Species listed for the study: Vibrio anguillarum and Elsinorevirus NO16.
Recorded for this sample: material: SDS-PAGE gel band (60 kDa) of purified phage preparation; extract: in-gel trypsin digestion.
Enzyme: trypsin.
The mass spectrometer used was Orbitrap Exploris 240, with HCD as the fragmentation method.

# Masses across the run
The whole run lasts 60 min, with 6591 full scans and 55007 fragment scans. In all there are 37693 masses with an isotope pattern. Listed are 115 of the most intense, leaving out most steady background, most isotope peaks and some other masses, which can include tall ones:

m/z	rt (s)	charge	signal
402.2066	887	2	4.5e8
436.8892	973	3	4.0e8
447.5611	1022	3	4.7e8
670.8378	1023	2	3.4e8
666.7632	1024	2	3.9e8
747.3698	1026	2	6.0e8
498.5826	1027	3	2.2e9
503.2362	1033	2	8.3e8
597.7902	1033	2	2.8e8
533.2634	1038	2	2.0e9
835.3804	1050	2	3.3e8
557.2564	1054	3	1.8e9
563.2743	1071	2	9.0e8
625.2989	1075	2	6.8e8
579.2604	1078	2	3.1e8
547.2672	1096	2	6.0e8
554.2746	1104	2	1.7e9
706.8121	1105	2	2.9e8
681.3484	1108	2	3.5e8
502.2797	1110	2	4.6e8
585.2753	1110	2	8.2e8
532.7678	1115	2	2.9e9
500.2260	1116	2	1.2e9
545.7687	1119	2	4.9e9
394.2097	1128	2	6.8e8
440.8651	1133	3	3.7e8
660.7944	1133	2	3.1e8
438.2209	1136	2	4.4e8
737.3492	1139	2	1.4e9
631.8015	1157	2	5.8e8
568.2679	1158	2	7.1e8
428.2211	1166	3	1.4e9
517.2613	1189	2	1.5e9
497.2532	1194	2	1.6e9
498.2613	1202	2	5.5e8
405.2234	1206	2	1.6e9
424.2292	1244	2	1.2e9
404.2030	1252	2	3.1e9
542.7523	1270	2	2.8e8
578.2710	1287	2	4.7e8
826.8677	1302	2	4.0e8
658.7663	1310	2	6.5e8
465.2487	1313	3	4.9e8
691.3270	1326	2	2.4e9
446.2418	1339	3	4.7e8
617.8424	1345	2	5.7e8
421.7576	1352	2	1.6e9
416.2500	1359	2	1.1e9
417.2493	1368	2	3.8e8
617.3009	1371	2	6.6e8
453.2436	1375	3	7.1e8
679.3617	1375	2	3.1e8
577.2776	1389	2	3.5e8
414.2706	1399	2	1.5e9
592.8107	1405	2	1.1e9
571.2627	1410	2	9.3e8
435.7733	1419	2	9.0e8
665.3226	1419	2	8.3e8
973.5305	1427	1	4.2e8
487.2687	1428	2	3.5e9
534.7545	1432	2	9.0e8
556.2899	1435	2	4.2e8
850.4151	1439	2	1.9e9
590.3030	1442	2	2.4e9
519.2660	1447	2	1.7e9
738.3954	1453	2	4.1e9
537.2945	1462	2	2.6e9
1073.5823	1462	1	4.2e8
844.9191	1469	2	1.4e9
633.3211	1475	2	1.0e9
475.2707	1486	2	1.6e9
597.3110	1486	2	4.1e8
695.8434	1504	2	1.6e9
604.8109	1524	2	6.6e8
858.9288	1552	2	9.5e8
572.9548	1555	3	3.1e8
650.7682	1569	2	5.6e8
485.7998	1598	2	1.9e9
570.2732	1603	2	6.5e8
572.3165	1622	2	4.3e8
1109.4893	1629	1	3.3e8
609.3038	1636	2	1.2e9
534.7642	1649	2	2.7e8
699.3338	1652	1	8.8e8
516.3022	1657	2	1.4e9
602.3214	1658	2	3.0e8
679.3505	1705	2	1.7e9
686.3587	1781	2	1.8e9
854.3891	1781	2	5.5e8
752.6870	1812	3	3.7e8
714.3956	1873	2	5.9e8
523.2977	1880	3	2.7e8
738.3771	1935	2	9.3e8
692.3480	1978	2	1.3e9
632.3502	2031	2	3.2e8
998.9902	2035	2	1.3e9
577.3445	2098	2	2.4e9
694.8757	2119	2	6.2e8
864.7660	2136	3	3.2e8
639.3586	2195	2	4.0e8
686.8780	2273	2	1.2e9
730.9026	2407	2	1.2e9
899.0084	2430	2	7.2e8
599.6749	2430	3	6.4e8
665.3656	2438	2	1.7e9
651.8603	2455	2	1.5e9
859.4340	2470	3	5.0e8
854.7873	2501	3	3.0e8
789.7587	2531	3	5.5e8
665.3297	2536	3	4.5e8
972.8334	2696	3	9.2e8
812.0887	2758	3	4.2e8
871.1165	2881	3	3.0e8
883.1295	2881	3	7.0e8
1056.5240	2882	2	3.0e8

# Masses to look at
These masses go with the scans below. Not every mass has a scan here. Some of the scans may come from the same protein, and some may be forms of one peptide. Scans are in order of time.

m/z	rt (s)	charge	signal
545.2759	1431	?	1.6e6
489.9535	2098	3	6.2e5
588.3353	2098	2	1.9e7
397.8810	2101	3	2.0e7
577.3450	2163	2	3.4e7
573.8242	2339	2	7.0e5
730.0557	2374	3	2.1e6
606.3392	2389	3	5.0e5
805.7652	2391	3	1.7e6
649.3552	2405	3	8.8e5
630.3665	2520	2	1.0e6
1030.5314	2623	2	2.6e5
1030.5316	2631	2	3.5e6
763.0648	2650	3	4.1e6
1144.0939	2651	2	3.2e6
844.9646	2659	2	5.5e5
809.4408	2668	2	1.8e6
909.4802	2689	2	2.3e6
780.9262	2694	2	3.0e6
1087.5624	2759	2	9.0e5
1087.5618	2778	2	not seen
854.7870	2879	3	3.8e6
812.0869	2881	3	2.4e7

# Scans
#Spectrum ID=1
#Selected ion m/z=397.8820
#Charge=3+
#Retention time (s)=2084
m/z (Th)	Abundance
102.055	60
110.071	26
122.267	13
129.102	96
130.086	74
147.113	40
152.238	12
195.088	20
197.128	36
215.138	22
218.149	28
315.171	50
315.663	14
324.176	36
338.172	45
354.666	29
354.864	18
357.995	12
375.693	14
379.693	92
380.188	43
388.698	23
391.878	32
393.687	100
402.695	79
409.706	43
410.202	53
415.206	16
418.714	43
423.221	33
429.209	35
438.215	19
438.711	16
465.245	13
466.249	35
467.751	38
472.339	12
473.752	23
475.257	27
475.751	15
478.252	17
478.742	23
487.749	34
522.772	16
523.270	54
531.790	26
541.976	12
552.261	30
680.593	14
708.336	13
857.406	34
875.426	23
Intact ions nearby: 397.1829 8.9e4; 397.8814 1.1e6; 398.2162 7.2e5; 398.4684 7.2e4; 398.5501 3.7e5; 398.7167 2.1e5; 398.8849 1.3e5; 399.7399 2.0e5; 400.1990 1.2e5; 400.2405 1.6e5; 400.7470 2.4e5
Peak labels: 147.113 [y1], 218.149 [y2], 418.714 [y8^2], 475.257 [y9^2], 531.790 [y10^2], 354.864 [y10^3], 875.426 [b8], 129.102 [y1-18], 130.086 [y1-17], 409.706 [y8-18^2], 410.202 [y8-17^2], 466.249 [y9-18^2], 857.406 [b8-18], 102.055 [a1], 215.138 [a2], 391.878 [prec-18^3]
Ranking:
1. ELLPALEAVAK with a calcium ion in place of two protons (+37.947 Da) (unlocalised), probability 90%
From: Chaperonin GroEL (groL, A0ABD4KMS5)

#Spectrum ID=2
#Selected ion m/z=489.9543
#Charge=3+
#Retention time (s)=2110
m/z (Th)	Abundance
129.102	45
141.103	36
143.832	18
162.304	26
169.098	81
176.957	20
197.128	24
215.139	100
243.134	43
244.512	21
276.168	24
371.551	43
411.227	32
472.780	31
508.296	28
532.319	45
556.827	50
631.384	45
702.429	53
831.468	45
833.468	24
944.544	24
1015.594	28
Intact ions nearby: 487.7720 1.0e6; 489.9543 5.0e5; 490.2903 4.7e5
Peak labels: 532.319 [y5], 631.384 [y6], 702.429 [y7], 831.468 [y8], 944.544 [y9], 472.780 [y9^2], 1015.594 [y10], 508.296 [y10^2], 556.827 [y11^2], 371.551 [y11^3], 243.134 [b2], 215.139 [a2], 141.103 [int PA-28], 169.098 [int PA], 411.227 [int PALE]
Ranking:
1. ELLPALEAVAKASR, probability 99%
From: Chaperonin GroEL (groL, A0ABD4KMS5)

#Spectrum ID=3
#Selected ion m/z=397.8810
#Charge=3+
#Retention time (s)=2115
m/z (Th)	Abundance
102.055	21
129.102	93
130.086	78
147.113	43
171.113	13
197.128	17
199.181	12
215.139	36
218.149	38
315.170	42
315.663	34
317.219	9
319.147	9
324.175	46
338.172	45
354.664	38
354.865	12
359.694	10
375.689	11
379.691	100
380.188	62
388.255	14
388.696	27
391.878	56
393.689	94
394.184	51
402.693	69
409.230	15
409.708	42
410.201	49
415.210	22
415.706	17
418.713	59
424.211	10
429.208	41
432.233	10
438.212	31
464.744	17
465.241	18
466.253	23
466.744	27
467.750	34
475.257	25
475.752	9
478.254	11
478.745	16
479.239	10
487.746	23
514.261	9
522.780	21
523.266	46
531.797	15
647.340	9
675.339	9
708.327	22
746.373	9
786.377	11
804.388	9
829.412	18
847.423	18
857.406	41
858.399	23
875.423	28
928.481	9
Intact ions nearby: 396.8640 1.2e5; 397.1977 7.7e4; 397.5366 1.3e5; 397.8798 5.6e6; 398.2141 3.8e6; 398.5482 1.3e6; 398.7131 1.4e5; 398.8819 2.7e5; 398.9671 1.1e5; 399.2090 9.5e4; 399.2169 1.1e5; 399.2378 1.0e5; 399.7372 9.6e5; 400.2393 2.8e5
Same precursor as scan 1. Recurring here: that scan's b8, y1, y2, y8^2, y9^2, y10^2 and y10^3.
Peak labels: 147.113 [y1], 218.149 [y2], 317.219 [y3], 388.255 [y4], 418.713 [y8^2], 475.257 [y9^2], 531.797 [y10^2], 354.865 [y10^3], 804.388 [b7], 875.423 [b8], 129.102 [y1-18], 130.086 [y1-17], 409.708 [y8-18^2], 410.201 [y8-17^2], 466.253 [y9-18^2], 466.744 [y9-17^2], 786.377 [b7-18], 857.406 [b8-18], 102.055 [a1], 215.139 [a2], 847.423 [a8], 391.878 [prec-18^3]
Ranking:
1. ELLPALEAVAK + a calcium ion in place of two protons (+37.947 Da) (site open), probability 90%
From: Chaperonin GroEL (groL, A0ABD4KMS5)

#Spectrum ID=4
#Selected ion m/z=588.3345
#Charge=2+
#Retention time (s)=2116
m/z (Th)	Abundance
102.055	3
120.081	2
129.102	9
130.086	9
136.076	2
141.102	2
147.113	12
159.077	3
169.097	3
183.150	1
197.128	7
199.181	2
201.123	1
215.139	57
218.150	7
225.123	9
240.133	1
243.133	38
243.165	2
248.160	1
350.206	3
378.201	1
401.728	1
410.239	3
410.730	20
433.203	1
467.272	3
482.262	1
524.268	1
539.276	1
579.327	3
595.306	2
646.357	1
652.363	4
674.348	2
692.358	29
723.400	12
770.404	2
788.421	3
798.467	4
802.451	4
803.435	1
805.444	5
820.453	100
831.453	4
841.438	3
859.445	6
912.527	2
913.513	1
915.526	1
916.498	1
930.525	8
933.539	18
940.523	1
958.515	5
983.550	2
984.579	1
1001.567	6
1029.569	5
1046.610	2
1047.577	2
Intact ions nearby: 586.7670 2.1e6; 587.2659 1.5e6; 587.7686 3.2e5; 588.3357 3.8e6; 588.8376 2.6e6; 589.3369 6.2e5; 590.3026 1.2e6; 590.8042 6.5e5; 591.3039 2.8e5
Relative to scan 3, this peptide measures about 15.97 Da lighter. Shared peaks include that scan's y1 and y2. Shifted by that mass, divided by the ion's charge: scan 3's b7 to 788.421, b8 to 859.445, y8^2 to 410.730, y9^2 to 467.272.
Peak labels: 147.113 [y1], 218.150 [y2], 539.276 [y5], 652.363 [y6], 723.400 [y7], 820.453 [y8], 410.730 [y8^2], 933.539 [y9], 467.272 [y9^2], 1046.610 [y10], 243.133 [b2], 788.421 [b7], 859.445 [b8], 958.515 [b9], 1029.569 [b10], 129.102 [y1-18], 130.086 [y1-17], 201.123 [y2-17], 802.451 [y8-18], 803.435 [y8-17], 401.728 [y8-18^2], 915.526 [y9-18], 916.498 [y9-17], 225.123 [b2-18], 770.404 [b7-18], 841.438 [b8-18], 940.523 [b9-18], 102.055 [a1], 215.139 [a2], 831.453 [a8], 930.525 [a9], 1001.567 [a10], 579.327 [prec-18^2], 141.102 [int PA-28], 169.097 [int PA], 433.203 [int PALE(na)]
Ranking:
1. ELLPALEAVAK with a sodium ion in place of a proton (+21.982 Da); the site is not settled, probability 90%
From: Chaperonin GroEL (groL, A0ABD4KMS5)

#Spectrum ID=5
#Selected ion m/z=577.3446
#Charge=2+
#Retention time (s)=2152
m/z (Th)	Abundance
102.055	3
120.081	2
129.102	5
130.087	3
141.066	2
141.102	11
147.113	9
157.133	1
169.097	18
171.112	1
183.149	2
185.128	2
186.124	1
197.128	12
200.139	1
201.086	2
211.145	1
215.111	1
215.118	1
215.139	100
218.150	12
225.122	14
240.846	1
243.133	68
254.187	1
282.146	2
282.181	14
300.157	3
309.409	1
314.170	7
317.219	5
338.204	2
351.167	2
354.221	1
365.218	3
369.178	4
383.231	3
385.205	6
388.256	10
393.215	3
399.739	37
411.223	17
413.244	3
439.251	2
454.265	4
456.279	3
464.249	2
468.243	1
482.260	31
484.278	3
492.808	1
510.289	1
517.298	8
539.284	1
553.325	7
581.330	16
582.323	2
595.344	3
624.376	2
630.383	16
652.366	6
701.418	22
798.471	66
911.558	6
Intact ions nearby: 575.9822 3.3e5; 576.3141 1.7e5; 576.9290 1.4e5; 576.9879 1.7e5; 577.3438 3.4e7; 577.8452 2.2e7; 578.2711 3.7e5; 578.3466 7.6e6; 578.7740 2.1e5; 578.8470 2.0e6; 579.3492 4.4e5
Compared with scan 4, the neutral mass is about 21.98 Da lighter. Recurring here: scan 4's b2, y1 and y2. Shifted by that mass, divided by the ion's charge: that scan's y5 to 517.298, y6 to 630.383, y7 to 701.418, y8 to 798.471, y8^2 to 399.739.
Peak labels: 147.113 [y1], 218.150 [y2], 317.219 [y3], 388.256 [y4], 517.298 [y5], 630.383 [y6], 701.418 [y7], 798.471 [y8], 399.739 [y8^2], 911.558 [y9], 456.279 [y9^2], 243.133 [b2], 129.102 [y1-18], 130.087 [y1-17], 200.139 [y2-18], 225.122 [b2-18], 338.204 [b3-18], 102.055 [a1], 215.139 [a2], 141.102 [int PA-28], 157.133 [int AL-28], 169.097 [int PA], 171.112 [int AV], 183.149 [int LP-28], 185.128 [int AL], 201.086 [int EA], 211.145 [int LP], 282.146 [int EAV-18], 282.181 [int LPA], 300.157 [int EAV], 314.170 [int ALE], 385.205 [int ALEA], 411.223 [int PALE], 482.260 [int PALEA], 581.330 [int PALEAV]
Ranking:
1. ELLPALEAVAK, probability 99%
From: Chaperonin GroEL (groL, A0ABD4KMS5)

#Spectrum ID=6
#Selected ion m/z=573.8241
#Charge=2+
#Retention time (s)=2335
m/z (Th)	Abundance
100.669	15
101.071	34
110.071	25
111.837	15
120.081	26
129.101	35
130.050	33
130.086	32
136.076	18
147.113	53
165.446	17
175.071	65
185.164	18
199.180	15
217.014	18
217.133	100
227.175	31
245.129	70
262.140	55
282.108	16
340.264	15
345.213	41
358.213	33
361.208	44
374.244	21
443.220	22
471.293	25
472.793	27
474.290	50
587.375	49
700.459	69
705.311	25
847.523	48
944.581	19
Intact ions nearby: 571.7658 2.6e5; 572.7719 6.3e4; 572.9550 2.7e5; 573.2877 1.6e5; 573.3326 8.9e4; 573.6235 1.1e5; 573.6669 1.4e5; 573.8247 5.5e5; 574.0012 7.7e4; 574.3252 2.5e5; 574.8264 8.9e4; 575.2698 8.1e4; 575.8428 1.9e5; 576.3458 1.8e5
Peak labels: 147.113 [y1], 262.140 [y2], 361.208 [y3], 474.290 [y4], 587.375 [y5], 700.459 [y6], 847.523 [y7], 944.581 [y8], 472.793 [y8^2], 129.101 [y1-18], 130.086 [y1-17], 282.108 [b3-18], 175.071 [a2], 199.180 [int IL-28], 217.133 [int PF-28], 227.175 [int IL], 245.129 [int PF], 358.213 [int PFI], 374.244 [int FIL], 471.293 [int PFIL], 120.081 [immonium F]
Ranking:
1. DSPFILLVDK, probability 99%
From: Chaperonin GroEL (groL, A0ABD4KMS5)

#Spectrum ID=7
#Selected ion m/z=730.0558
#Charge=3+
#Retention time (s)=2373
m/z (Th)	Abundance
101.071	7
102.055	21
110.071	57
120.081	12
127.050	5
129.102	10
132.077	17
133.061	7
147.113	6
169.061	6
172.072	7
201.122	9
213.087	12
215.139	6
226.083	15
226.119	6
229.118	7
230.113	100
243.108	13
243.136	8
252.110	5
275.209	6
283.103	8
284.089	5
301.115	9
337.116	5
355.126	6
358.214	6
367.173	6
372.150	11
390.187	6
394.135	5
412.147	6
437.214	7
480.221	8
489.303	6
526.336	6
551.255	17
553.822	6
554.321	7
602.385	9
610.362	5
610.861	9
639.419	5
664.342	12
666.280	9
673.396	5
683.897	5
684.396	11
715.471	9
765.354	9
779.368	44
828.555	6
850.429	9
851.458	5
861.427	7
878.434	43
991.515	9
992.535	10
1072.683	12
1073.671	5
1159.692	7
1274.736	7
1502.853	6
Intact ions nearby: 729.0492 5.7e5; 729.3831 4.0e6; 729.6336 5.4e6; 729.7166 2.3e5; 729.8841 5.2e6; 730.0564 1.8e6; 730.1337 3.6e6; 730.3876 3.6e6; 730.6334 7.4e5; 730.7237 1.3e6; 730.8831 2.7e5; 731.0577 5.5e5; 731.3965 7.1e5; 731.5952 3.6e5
Peak labels: 147.113 [y1], 275.209 [y2], 489.303 [y4], 602.385 [y5], 715.471 [y6], 828.555 [y7], 1072.683 [y9], 1159.692 [y10], 1274.736 [y11], 1502.853 [y13], 243.108 [b2], 372.150 [b3], 129.102 [y1-18], 226.083 [b2-17], 355.126 [b3-17], 101.071 [immonium Q], 102.055 [immonium E], 120.081 [immonium F]
Ranking:
1. NQEAGSVDLDSPFILLVDKK, probability 99%
From: Chaperonin GroEL (groL, A0ABD4KMS5)

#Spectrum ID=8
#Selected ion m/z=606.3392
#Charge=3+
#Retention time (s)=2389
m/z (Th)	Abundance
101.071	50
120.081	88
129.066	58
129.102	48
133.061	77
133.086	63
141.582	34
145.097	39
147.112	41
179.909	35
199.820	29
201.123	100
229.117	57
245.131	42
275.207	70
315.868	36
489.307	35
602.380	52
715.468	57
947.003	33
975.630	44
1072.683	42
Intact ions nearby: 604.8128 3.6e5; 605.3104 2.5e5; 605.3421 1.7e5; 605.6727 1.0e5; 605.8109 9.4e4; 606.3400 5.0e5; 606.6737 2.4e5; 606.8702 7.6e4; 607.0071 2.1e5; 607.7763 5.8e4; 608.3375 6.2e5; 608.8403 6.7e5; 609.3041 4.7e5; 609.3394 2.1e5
Against scan 7, the neutral mass is about 371.15 Da lighter. The peaks in common include that scan's y1, y2, y4, y5, y6 and y9.
Peak labels: 147.112 [y1], 275.207 [y2], 489.307 [y4], 602.380 [y5], 715.468 [y6], 975.630 [y8], 1072.683 [y9], 129.066 [b2], 129.102 [y1-18], 101.071 [a2], 201.123 [int DL-28], 229.117 [int DL], 245.131 [int PF], 120.081 [immonium F]
Ranking:
1. AGSVDLDSPFILLVDKK, probability 99%
From: Chaperonin GroEL (groL, A0ABD4KMS5)

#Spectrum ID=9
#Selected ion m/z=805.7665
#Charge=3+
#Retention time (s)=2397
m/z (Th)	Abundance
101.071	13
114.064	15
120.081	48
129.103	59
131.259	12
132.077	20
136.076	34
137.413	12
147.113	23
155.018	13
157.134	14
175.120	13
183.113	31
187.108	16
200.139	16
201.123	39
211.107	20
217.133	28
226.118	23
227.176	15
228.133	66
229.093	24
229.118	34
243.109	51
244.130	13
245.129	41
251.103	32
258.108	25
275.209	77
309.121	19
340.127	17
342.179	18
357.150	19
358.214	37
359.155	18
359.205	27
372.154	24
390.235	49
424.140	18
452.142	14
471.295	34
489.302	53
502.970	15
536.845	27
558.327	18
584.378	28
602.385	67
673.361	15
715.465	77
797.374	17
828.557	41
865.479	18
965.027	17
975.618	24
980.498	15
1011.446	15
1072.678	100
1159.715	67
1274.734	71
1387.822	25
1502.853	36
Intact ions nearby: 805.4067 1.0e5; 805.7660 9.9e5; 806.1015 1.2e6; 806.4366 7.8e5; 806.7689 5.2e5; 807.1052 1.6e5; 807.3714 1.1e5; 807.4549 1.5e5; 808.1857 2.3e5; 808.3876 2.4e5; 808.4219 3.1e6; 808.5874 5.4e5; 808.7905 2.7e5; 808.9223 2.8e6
Against scan 7, the neutral mass is about 227.13 Da heavier. The peaks in common include scan 7's y4, y5, y6, y7, y9, y10, y11 and y13.
Peak labels: 147.113 [y1], 275.209 [y2], 390.235 [y3], 489.302 [y4], 602.385 [y5], 715.465 [y6], 828.557 [y7], 975.618 [y8], 1072.678 [y9], 536.845 [y9^2], 1159.715 [y10], 1274.734 [y11], 1387.822 [y12], 1502.853 [y13], 228.133 [b2], 342.179 [b3], 129.103 [y1-18], 187.108 [y3-17^2], 471.295 [y4-18], 584.378 [y5-18], 965.027 [y18-17^2], 211.107 [b2-17], 1011.446 [b10-17], 200.139 [a2], 201.123 [int DL-28], 217.133 [int PF-28], 227.176 [int IL], 229.093 [int NN], 229.118 [int DL], 243.109 [int NQ], 244.130 [int DK], 245.129 [int PF], 258.108 [int QE], 357.150 [int NNQ], 358.214 [int PFI], 359.155 [int GSVD], 372.154 [int NQE], 101.071 [immonium Q], 120.081 [immonium F]
Ranking:
1. INNQEAGSVDLDSPFILLVDKK, probability 99%
From: Chaperonin GroEL (groL, A0ABD4KMS5)

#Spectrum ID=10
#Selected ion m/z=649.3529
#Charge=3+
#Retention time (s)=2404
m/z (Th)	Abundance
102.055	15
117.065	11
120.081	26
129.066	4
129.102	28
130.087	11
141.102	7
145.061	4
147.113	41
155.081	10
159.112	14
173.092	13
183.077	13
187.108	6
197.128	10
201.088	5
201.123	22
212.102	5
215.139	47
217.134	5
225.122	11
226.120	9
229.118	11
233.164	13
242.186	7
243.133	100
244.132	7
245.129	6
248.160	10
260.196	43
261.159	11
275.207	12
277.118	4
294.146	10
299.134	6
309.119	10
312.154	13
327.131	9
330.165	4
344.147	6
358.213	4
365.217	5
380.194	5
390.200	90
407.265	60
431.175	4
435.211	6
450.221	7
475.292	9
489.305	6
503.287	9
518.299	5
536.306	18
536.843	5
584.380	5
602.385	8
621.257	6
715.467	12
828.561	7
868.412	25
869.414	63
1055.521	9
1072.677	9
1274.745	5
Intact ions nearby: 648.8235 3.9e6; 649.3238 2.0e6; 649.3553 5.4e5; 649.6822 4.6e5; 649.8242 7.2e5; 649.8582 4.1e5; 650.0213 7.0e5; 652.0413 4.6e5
Relative to scan 8, the neutral mass is about 129.04 Da heavier. Recurring here: scan 8's y1, y2, y4, y5, y6 and y9.
Peak labels: 147.113 [y1], 275.207 [y2], 489.305 [y4], 602.385 [y5], 715.467 [y6], 828.561 [y7], 1072.677 [y9], 536.843 [y9^2], 1274.745 [y11], 201.088 [b2], 129.102 [y1-18], 130.087 [y1-17], 187.108 [y3-17^2], 584.380 [y5-18], 183.077 [b2-18], 327.131 [b4-18], 102.055 [a1], 173.092 [a2], 226.120 [int GSV-18], 244.132 [int GSV], 344.147 [int DLD], 358.213 [int PFI], 431.175 [int DLDS], 120.081 [immonium F]
Ranking:
1. EAGSVDLDSPFILLVDKK, probability 99%
From: Chaperonin GroEL (groL, A0ABD4KMS5)

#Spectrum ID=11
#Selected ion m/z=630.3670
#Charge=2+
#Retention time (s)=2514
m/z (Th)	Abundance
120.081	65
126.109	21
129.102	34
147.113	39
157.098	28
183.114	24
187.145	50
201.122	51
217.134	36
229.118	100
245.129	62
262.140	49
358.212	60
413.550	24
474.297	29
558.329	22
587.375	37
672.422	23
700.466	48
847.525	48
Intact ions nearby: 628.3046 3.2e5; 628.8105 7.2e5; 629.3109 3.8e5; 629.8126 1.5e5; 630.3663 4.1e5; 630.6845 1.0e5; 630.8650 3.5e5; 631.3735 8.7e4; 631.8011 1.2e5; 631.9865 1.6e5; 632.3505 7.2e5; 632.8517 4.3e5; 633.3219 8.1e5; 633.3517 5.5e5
Compared with scan 6, the neutral mass is about 113.09 Da heavier. The peaks in common include that scan's y1, y2, y4, y5, y6 and y7.
Peak labels: 147.113 [y1], 262.140 [y2], 474.297 [y4], 587.375 [y5], 700.466 [y6], 847.525 [y7], 229.118 [b2], 129.102 [y1-18], 201.122 [a2], 217.134 [int PF-28], 245.129 [int PF], 358.212 [int PFI], 120.081 [immonium F]
Ranking:
1. LDSPFILLVDK, probability 99%
From: Chaperonin GroEL (groL, A0ABD4KMS5)

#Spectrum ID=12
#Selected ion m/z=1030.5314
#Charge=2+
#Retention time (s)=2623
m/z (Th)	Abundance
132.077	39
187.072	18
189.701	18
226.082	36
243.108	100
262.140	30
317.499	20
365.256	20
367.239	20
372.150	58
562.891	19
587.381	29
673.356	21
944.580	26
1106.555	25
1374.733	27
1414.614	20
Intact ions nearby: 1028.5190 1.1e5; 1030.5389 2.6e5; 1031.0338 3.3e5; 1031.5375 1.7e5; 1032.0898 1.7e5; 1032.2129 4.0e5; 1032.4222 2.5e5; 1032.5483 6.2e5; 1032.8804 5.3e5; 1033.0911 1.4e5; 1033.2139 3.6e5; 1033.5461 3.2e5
Against scan 7, the neutral mass is about 128.10 Da lighter. Recurring here: scan 7's b2 and b3. Shifted by that mass: scan 7's y6 to 587.381 (y5 here), y9 to 944.580 (y8 here), y13 to 1374.733 (y12 here).
Peak labels: 262.140 [y2], 587.381 [y5], 944.580 [y8], 1374.733 [y12], 243.108 [b2], 372.150 [b3], 226.082 [b2-17]
Ranking:
1. NQEAGSVDLDSPFILLVDK, probability 90%
From: Chaperonin GroEL (groL, A0ABD4KMS5)

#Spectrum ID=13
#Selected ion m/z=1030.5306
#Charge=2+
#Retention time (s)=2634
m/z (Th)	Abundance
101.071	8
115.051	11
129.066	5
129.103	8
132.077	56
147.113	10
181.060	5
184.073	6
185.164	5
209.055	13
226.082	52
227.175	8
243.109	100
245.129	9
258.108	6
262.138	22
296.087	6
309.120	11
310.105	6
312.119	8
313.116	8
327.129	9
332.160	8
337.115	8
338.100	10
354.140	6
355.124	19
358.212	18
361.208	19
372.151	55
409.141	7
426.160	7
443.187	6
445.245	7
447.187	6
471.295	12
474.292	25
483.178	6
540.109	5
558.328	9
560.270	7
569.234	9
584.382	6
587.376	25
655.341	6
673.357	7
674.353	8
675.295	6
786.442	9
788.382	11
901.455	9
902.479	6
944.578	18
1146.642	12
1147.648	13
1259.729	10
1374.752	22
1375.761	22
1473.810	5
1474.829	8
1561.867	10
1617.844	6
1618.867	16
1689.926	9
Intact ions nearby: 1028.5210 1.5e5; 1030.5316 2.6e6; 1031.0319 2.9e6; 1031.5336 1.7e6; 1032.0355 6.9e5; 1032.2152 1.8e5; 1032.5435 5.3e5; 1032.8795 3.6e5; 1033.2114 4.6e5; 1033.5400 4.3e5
Same precursor as scan 12 and at about the same time. The peaks in common include that scan's b2, b3, y2, y5, y8 and y12.
Peak labels: 147.113 [y1], 262.138 [y2], 361.208 [y3], 474.292 [y4], 587.376 [y5], 944.578 [y8], 1146.642 [y10], 1259.729 [y11], 1374.752 [y12], 1473.810 [y13], 243.109 [b2], 372.151 [b3], 443.187 [b4], 129.103 [y1-18], 226.082 [b2-17], 354.140 [b3-18], 355.124 [b3-17], 426.160 [b4-17], 569.234 [b6-18], 129.066 [int AG], 227.175 [int IL], 245.129 [int PF], 258.108 [int QE], 332.160 [int SPF], 358.212 [int PFI], 445.245 [int SPFI], 447.187 [int DSPF], 471.295 [int PFIL], 584.382 [int PFILL], 101.071 [immonium Q], 1147.648 [y10 13C], 1375.761 [y12 13C]
Ranking:
1. NQEAGSVDLDSPFILLVDK, probability 99%
From: Chaperonin GroEL (groL, A0ABD4KMS5)

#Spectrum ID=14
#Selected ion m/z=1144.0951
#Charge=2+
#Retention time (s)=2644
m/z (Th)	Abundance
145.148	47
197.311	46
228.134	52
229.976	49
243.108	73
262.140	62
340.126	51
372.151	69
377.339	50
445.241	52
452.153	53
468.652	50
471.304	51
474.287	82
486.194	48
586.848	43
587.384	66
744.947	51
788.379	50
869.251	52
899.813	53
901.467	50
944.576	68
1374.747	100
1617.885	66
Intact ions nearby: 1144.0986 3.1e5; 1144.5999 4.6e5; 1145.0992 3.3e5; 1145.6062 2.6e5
Relative to scan 9, this peptide measures about 128.10 Da lighter. The peaks in common include scan 9's b2. Shifted by that mass: scan 9's y3 to 262.140 (y2 here), y5 to 474.287 (y4 here), y9 to 944.576 (y8 here), y13 to 1374.747 (y12 here).
Peak labels: 262.140 [y2], 474.287 [y4], 587.384 [y5], 944.576 [y8], 1374.747 [y12], 1617.885 [y15], 228.134 [b2], 372.151 [int NQE], 486.194 [int NNQE]
Ranking:
1. INNQEAGSVDLDSPFILLVDK, probability 90%
From: Chaperonin GroEL (groL, A0ABD4KMS5)

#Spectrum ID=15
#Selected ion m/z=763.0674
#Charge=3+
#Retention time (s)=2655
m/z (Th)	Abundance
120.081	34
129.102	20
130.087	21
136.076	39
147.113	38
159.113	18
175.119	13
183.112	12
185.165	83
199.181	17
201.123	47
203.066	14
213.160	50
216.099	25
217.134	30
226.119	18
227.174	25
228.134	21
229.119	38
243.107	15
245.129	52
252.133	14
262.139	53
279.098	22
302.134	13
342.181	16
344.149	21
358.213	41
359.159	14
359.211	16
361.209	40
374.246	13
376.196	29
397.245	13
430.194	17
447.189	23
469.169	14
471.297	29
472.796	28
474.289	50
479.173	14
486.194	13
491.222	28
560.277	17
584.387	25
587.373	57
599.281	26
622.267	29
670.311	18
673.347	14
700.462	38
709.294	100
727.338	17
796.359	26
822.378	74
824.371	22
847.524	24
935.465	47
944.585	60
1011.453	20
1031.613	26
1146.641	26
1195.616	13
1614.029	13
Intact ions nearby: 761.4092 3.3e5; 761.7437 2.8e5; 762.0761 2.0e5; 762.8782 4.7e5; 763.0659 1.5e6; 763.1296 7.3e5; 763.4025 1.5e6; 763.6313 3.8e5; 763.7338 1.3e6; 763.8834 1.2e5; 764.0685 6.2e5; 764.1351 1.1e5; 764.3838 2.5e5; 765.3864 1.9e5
Same neutral mass as scan 14, at another charge and at about the same time. Recurring here: scan 14's b2, y2, y4, y5 and y8.
Peak labels: 147.113 [y1], 262.139 [y2], 361.209 [y3], 474.289 [y4], 587.373 [y5], 700.462 [y6], 847.524 [y7], 944.585 [y8], 472.796 [y8^2], 1031.613 [y9], 1146.641 [y10], 228.134 [b2], 342.181 [b3], 599.281 [b5], 670.311 [b6], 727.338 [b7], 129.102 [y1-18], 130.087 [y1-17], 796.359 [b8-18], 1011.453 [b10-17], 216.099 [int AGS], 302.134 [int SVD], 358.213 [int PFI], 359.159 [int GSVD], 374.246 [int FIL], 447.189 [int DSPF], 471.297 [int PFIL], 486.194 [int NNQE], 120.081 [immonium F]
Ranking:
1. INNQEAGSVDLDSPFILLVDK, probability 99%
From: Chaperonin GroEL (groL, A0ABD4KMS5)

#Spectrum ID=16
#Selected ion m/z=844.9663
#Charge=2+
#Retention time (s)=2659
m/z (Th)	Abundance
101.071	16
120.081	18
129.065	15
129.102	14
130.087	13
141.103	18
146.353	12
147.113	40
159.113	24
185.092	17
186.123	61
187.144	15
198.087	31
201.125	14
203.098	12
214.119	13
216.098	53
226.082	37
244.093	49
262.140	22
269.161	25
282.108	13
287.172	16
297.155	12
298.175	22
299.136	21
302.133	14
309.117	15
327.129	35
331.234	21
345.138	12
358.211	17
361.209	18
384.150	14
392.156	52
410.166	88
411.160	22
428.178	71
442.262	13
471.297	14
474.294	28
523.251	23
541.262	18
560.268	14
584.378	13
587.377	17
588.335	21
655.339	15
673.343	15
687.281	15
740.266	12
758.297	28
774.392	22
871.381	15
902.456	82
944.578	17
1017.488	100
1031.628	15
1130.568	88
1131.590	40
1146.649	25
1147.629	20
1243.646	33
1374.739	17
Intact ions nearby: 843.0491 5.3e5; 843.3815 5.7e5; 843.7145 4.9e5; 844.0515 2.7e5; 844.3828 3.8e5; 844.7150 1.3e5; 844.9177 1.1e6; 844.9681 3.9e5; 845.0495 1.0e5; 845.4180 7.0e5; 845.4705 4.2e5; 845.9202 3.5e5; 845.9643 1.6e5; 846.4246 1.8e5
Compared with scan 8, this peptide measures about 128.08 Da lighter. The peaks in common include scan 8's b2 and y1. Moved by the same mass: scan 8's y5 to 474.294 (y4 here), y6 to 587.377 (y5 here).
Peak labels: 147.113 [y1], 262.140 [y2], 361.209 [y3], 474.294 [y4], 587.377 [y5], 944.578 [y8], 1031.628 [y9], 1146.649 [y10], 1374.739 [y12], 129.065 [b2], 216.098 [b3], 129.102 [y1-18], 130.087 [y1-17], 198.087 [b3-18], 297.155 [b4-18], 101.071 [a2], 302.133 [int SVD], 358.211 [int PFI], 471.297 [int PFIL], 584.378 [int PFILL], 120.081 [immonium F]
Ranking:
1. AGSVDLDSPFILLVDK, probability 90%
From: Chaperonin GroEL (groL, A0ABD4KMS5)
Another precursor seems to contribute: ENTTIIDGAGEEQAIK [z=2] - 244.093 [b2], 331.234 [y3], 588.335 [y5], 902.456 [y9], 1017.488 [y10], 1130.568 [y11]

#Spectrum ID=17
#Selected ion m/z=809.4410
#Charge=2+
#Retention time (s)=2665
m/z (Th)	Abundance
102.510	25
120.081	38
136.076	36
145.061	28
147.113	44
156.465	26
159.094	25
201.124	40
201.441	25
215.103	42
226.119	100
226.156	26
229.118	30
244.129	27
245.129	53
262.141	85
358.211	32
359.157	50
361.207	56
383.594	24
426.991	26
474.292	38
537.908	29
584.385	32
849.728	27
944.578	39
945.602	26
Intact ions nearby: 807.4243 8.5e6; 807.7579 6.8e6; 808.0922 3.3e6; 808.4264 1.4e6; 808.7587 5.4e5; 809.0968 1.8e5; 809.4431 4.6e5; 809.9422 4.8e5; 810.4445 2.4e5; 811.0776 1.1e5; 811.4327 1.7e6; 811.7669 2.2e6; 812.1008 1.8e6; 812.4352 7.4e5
Relative to scan 16, the neutral mass is about 71.05 Da lighter. The peaks in common include scan 16's y1, y2, y3, y4 and y8.
Peak labels: 147.113 [y1], 262.141 [y2], 361.207 [y3], 474.292 [y4], 944.578 [y8], 145.061 [b2], 244.129 [b3], 359.157 [b4], 226.119 [b3-18], 201.124 [int DL-28], 215.103 [int VD], 229.118 [int DL], 245.129 [int PF], 358.211 [int PFI], 120.081 [immonium F]
Ranking:
1. GSVDLDSPFILLVDK, probability 99%
From: Chaperonin GroEL (groL, A0ABD4KMS5)

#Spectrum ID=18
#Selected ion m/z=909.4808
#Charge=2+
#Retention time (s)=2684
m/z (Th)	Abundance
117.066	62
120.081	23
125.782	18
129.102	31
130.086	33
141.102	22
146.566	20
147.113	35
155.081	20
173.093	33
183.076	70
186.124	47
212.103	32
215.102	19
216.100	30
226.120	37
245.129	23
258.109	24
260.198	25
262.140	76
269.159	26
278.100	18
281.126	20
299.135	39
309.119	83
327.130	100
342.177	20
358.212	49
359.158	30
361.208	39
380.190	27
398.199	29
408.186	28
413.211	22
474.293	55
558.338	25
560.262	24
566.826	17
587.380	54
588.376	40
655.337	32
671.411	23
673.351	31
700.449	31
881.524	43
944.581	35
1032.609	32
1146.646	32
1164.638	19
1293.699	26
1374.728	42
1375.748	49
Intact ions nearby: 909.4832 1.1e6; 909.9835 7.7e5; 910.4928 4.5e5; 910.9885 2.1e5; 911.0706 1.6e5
Against scan 10, this peptide measures about 128.09 Da lighter. Shared peaks include that scan's y1. Moved by the same mass: that scan's y4 to 361.208 (y3 here), y5 to 474.293 (y4 here), y6 to 587.380 (y5 here), y9 to 944.581 (y8 here), y11 to 1146.646 (y10 here).
Peak labels: 147.113 [y1], 262.140 [y2], 361.208 [y3], 474.293 [y4], 587.380 [y5], 944.581 [y8], 1146.646 [y10], 258.109 [b3], 129.102 [y1-18], 130.086 [y1-17], 183.076 [b2-18], 327.130 [b4-18], 173.093 [a2], 216.100 [int AGS], 358.212 [int PFI], 359.158 [int GSVD], 120.081 [immonium F]
Ranking:
1. EAGSVDLDSPFILLVDK, probability 99%
From: Chaperonin GroEL (groL, A0ABD4KMS5)

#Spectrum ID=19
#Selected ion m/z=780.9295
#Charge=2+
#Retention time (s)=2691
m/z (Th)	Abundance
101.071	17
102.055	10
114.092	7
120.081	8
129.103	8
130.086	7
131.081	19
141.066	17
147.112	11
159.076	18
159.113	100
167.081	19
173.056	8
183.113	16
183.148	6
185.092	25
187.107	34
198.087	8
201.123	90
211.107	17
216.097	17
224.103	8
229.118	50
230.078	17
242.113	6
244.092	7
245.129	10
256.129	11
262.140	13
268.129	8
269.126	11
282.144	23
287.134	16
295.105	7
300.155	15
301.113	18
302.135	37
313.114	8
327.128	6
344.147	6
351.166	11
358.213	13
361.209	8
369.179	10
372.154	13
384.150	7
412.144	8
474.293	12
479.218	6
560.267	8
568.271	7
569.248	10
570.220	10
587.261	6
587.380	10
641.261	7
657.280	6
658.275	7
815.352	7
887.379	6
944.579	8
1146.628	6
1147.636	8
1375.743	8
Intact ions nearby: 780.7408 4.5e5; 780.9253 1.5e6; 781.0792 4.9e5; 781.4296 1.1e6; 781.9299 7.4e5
Against scan 17, this peptide measures about 57.02 Da lighter. The peaks in common include scan 17's y1, y2, y3, y4 and y8. Shifted by that mass: scan 17's b3 to 187.107 (b2 here), b4 to 302.135 (b3 here).
Peak labels: 147.112 [y1], 262.140 [y2], 361.209 [y3], 474.293 [y4], 587.380 [y5], 944.579 [y8], 1146.628 [y10], 187.107 [b2], 302.135 [b3], 129.103 [y1-18], 130.086 [y1-17], 159.113 [a2], 344.147 [int DLD], 358.213 [int PFI], 120.081 [immonium F], 1147.636 [y10 13C]
Ranking:
1. SVDLDSPFILLVDK, probability 99%
From: Chaperonin GroEL (groL, A0ABD4KMS5)

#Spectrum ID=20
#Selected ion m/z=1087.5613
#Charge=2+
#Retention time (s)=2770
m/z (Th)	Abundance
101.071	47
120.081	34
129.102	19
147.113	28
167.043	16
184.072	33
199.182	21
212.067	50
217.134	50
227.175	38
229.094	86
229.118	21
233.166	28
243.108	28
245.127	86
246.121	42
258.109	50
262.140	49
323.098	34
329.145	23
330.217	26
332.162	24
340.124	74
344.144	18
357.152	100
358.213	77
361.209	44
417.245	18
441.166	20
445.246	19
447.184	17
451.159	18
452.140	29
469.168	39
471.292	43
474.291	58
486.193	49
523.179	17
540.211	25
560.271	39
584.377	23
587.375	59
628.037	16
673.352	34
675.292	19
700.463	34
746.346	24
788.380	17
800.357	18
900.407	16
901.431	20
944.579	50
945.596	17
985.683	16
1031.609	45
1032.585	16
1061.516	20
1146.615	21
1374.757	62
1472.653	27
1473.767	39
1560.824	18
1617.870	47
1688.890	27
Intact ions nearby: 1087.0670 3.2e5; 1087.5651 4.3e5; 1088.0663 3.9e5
Against scan 14, the neutral mass is about 113.07 Da lighter. Shared peaks include scan 14's y2, y4, y5, y8, y12 and y15.
Peak labels: 147.113 [y1], 262.140 [y2], 361.209 [y3], 474.291 [y4], 587.375 [y5], 700.463 [y6], 944.579 [y8], 1031.609 [y9], 1374.757 [y12], 1617.870 [y15], 1688.890 [y16], 229.094 [b2], 357.152 [b3], 486.193 [b4], 800.357 [b8], 129.102 [y1-18], 212.067 [b2-17], 340.124 [b3-17], 469.168 [b4-17], 540.211 [b5-17], 199.182 [int IL-28], 217.134 [int PF-28], 227.175 [int IL], 229.118 [int DL], 243.108 [int NQ], 245.127 [int PF], 258.109 [int QE], 329.145 [int QEA], 332.162 [int SPF], 344.144 [int DLD], 358.213 [int PFI], 445.246 [int SPFI], 447.184 [int DSPF], 584.377 [int PFILL], 101.071 [immonium Q], 120.081 [immonium F]
Ranking:
1. NNQEAGSVDLDSPFILLVDK, probability 90%
From: Chaperonin GroEL (groL, A0ABD4KMS5)

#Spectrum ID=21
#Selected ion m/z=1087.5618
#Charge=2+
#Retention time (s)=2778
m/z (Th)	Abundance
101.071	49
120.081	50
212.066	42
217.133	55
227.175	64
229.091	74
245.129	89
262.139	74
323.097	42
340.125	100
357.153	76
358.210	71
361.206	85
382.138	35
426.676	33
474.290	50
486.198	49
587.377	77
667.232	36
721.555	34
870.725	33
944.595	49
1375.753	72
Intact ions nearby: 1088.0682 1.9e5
Same precursor as scan 20 and at about the same time. Recurring here: that scan's b2, b3, b4, y2, y3, y4, y5 and y8.
Peak labels: 262.139 [y2], 361.206 [y3], 474.290 [y4], 587.377 [y5], 944.595 [y8], 229.091 [b2], 357.153 [b3], 486.198 [b4], 212.066 [b2-17], 340.125 [b3-17], 217.133 [int PF-28], 227.175 [int IL], 245.129 [int PF], 358.210 [int PFI], 101.071 [immonium Q], 120.081 [immonium F]
Ranking:
1. NNQEAGSVDLDSPFILLVDK, probability 90%
From: Chaperonin GroEL (groL, A0ABD4KMS5)

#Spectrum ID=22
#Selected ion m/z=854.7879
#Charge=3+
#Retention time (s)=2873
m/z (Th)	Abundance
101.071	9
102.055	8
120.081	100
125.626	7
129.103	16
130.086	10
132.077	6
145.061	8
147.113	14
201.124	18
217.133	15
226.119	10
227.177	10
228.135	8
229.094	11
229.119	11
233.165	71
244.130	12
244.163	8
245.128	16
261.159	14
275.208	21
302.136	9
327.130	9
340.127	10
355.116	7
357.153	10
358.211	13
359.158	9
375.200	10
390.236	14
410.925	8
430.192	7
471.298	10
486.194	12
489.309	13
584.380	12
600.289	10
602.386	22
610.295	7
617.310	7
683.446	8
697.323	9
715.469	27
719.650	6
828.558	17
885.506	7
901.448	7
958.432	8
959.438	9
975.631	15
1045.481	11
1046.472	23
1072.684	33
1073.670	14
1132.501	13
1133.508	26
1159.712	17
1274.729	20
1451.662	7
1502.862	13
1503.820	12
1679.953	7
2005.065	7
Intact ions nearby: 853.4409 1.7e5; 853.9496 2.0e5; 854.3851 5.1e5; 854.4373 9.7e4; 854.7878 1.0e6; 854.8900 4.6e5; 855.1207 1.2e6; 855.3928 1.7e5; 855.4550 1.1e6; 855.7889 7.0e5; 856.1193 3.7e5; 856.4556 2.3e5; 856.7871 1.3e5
Compared with scan 9, this peptide measures about 147.06 Da heavier. Shared peaks include scan 9's y5, y6, y7, y8, y9, y10, y11 and y13. Shifted by that mass: scan 9's b2 to 375.200 (b3 here).
Peak labels: 147.113 [y1], 275.208 [y2], 390.236 [y3], 489.309 [y4], 602.386 [y5], 715.469 [y6], 828.558 [y7], 975.631 [y8], 1072.684 [y9], 1159.712 [y10], 1274.729 [y11], 1502.862 [y13], 261.159 [b2], 375.200 [b3], 617.310 [b5], 129.103 [y1-18], 130.086 [y1-17], 471.298 [y4-18], 584.380 [y5-18], 600.289 [b5-17], 233.165 [a2], 145.061 [int GS], 201.124 [int DL-28], 217.133 [int PF-28], 227.177 [int IL], 228.135 [int IN], 229.094 [int NN], 229.119 [int DL], 244.130 [int DK], 245.128 [int PF], 302.136 [int SVD], 357.153 [int NNQ], 358.211 [int PFI], 359.158 [int GSVD], 486.194 [int NNQE], 683.446 [int PFILLV], 101.071 [immonium Q], 102.055 [immonium E], 120.081 [immonium F]
Ranking:
1. FINNQEAGSVDLDSPFILLVDKK, probability 99%
From: Chaperonin GroEL (groL, A0ABD4KMS5)

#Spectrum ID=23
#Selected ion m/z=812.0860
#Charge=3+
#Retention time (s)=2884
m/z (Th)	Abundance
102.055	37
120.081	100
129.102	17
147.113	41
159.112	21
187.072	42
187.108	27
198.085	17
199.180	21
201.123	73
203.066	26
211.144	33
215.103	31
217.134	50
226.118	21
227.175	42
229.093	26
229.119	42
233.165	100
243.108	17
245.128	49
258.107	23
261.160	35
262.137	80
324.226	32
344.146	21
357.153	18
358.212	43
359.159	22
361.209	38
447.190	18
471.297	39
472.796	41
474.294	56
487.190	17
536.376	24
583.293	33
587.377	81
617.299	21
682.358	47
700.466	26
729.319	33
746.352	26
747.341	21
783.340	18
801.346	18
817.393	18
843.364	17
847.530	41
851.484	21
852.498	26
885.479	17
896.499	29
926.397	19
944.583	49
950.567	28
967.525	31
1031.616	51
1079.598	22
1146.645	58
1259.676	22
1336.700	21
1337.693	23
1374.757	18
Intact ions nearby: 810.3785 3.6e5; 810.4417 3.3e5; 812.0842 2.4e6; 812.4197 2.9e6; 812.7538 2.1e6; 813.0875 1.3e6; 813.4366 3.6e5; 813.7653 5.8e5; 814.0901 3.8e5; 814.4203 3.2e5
Compared with scan 22, the neutral mass is about 128.11 Da lighter. The peaks in common include scan 22's b2, b5 and y1. Moved by the same mass: that scan's y3 to 262.137 (y2 here), y4 to 361.209 (y3 here), y6 to 587.377 (y5 here), y7 to 700.466 (y6 here), y8 to 847.530 (y7 here).
Peak labels: 147.113 [y1], 262.137 [y2], 361.209 [y3], 474.294 [y4], 587.377 [y5], 700.466 [y6], 847.530 [y7], 944.583 [y8], 472.796 [y8^2], 1031.616 [y9], 1146.645 [y10], 1374.757 [y12], 261.160 [b2], 617.299 [b5], 746.352 [b6], 817.393 [b7], 129.102 [y1-18], 729.319 [b6-17], 233.165 [a2], 159.112 [int SV-28], 187.108 [int SV], 199.180 [int IL-28], 201.123 [int DL-28], 203.066 [int DS], 215.103 [int VD], 217.134 [int PF-28], 227.175 [int IL], 229.093 [int NN], 229.119 [int DL], 243.108 [int NQ], 245.128 [int PF], 258.107 [int QE], 344.146 [int DLD], 357.153 [int NNQ], 358.212 [int PFI], 359.159 [int GSVD], 447.190 [int DSPF], 471.297 [int PFIL], 102.055 [immonium E], 120.081 [immonium F]
Ranking:
1. FINNQEAGSVDLDSPFILLVDK, probability 99%
From: Chaperonin GroEL (groL, A0ABD4KMS5)

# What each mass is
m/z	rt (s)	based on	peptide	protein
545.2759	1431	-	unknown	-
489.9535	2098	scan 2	ELLPALEAVAKASR	groL
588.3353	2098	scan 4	ELLPALEAVAK with a sodium ion in place of a proton (+21.982 Da); the site is not settled	groL
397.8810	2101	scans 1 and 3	ELLPALEAVAK plus a calcium ion in place of two protons (+37.947 Da), site not determined	groL
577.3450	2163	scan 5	ELLPALEAVAK	groL
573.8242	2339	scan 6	DSPFILLVDK	groL
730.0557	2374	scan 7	NQEAGSVDLDSPFILLVDKK	groL
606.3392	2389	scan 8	AGSVDLDSPFILLVDKK	groL
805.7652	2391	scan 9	INNQEAGSVDLDSPFILLVDKK	groL
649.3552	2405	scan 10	EAGSVDLDSPFILLVDKK	groL
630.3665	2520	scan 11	LDSPFILLVDK	groL
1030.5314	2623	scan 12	NQEAGSVDLDSPFILLVDK	groL
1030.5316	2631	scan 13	NQEAGSVDLDSPFILLVDK	groL
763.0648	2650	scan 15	INNQEAGSVDLDSPFILLVDK	groL
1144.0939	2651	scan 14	INNQEAGSVDLDSPFILLVDK	groL
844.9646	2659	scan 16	AGSVDLDSPFILLVDK	groL
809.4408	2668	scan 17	GSVDLDSPFILLVDK	groL
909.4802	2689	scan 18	EAGSVDLDSPFILLVDK	groL
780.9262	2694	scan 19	SVDLDSPFILLVDK	groL
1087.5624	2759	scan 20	NNQEAGSVDLDSPFILLVDK	groL
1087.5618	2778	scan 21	NNQEAGSVDLDSPFILLVDK	groL
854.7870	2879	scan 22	FINNQEAGSVDLDSPFILLVDKK	groL
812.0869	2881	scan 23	FINNQEAGSVDLDSPFILLVDK	groL

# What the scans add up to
- Scans 1, 2, 3, 4, 5, 6, 7, 8, 9, 10, 11, 12, 13, 14, 15, 16, 17, 18, 19, 20, 21, 22 and 23: 17 peptides of Chaperonin GroEL (groL, A0ABD4KMS5). These scans cover residues 204-226 and 232-245 of its 544 residues.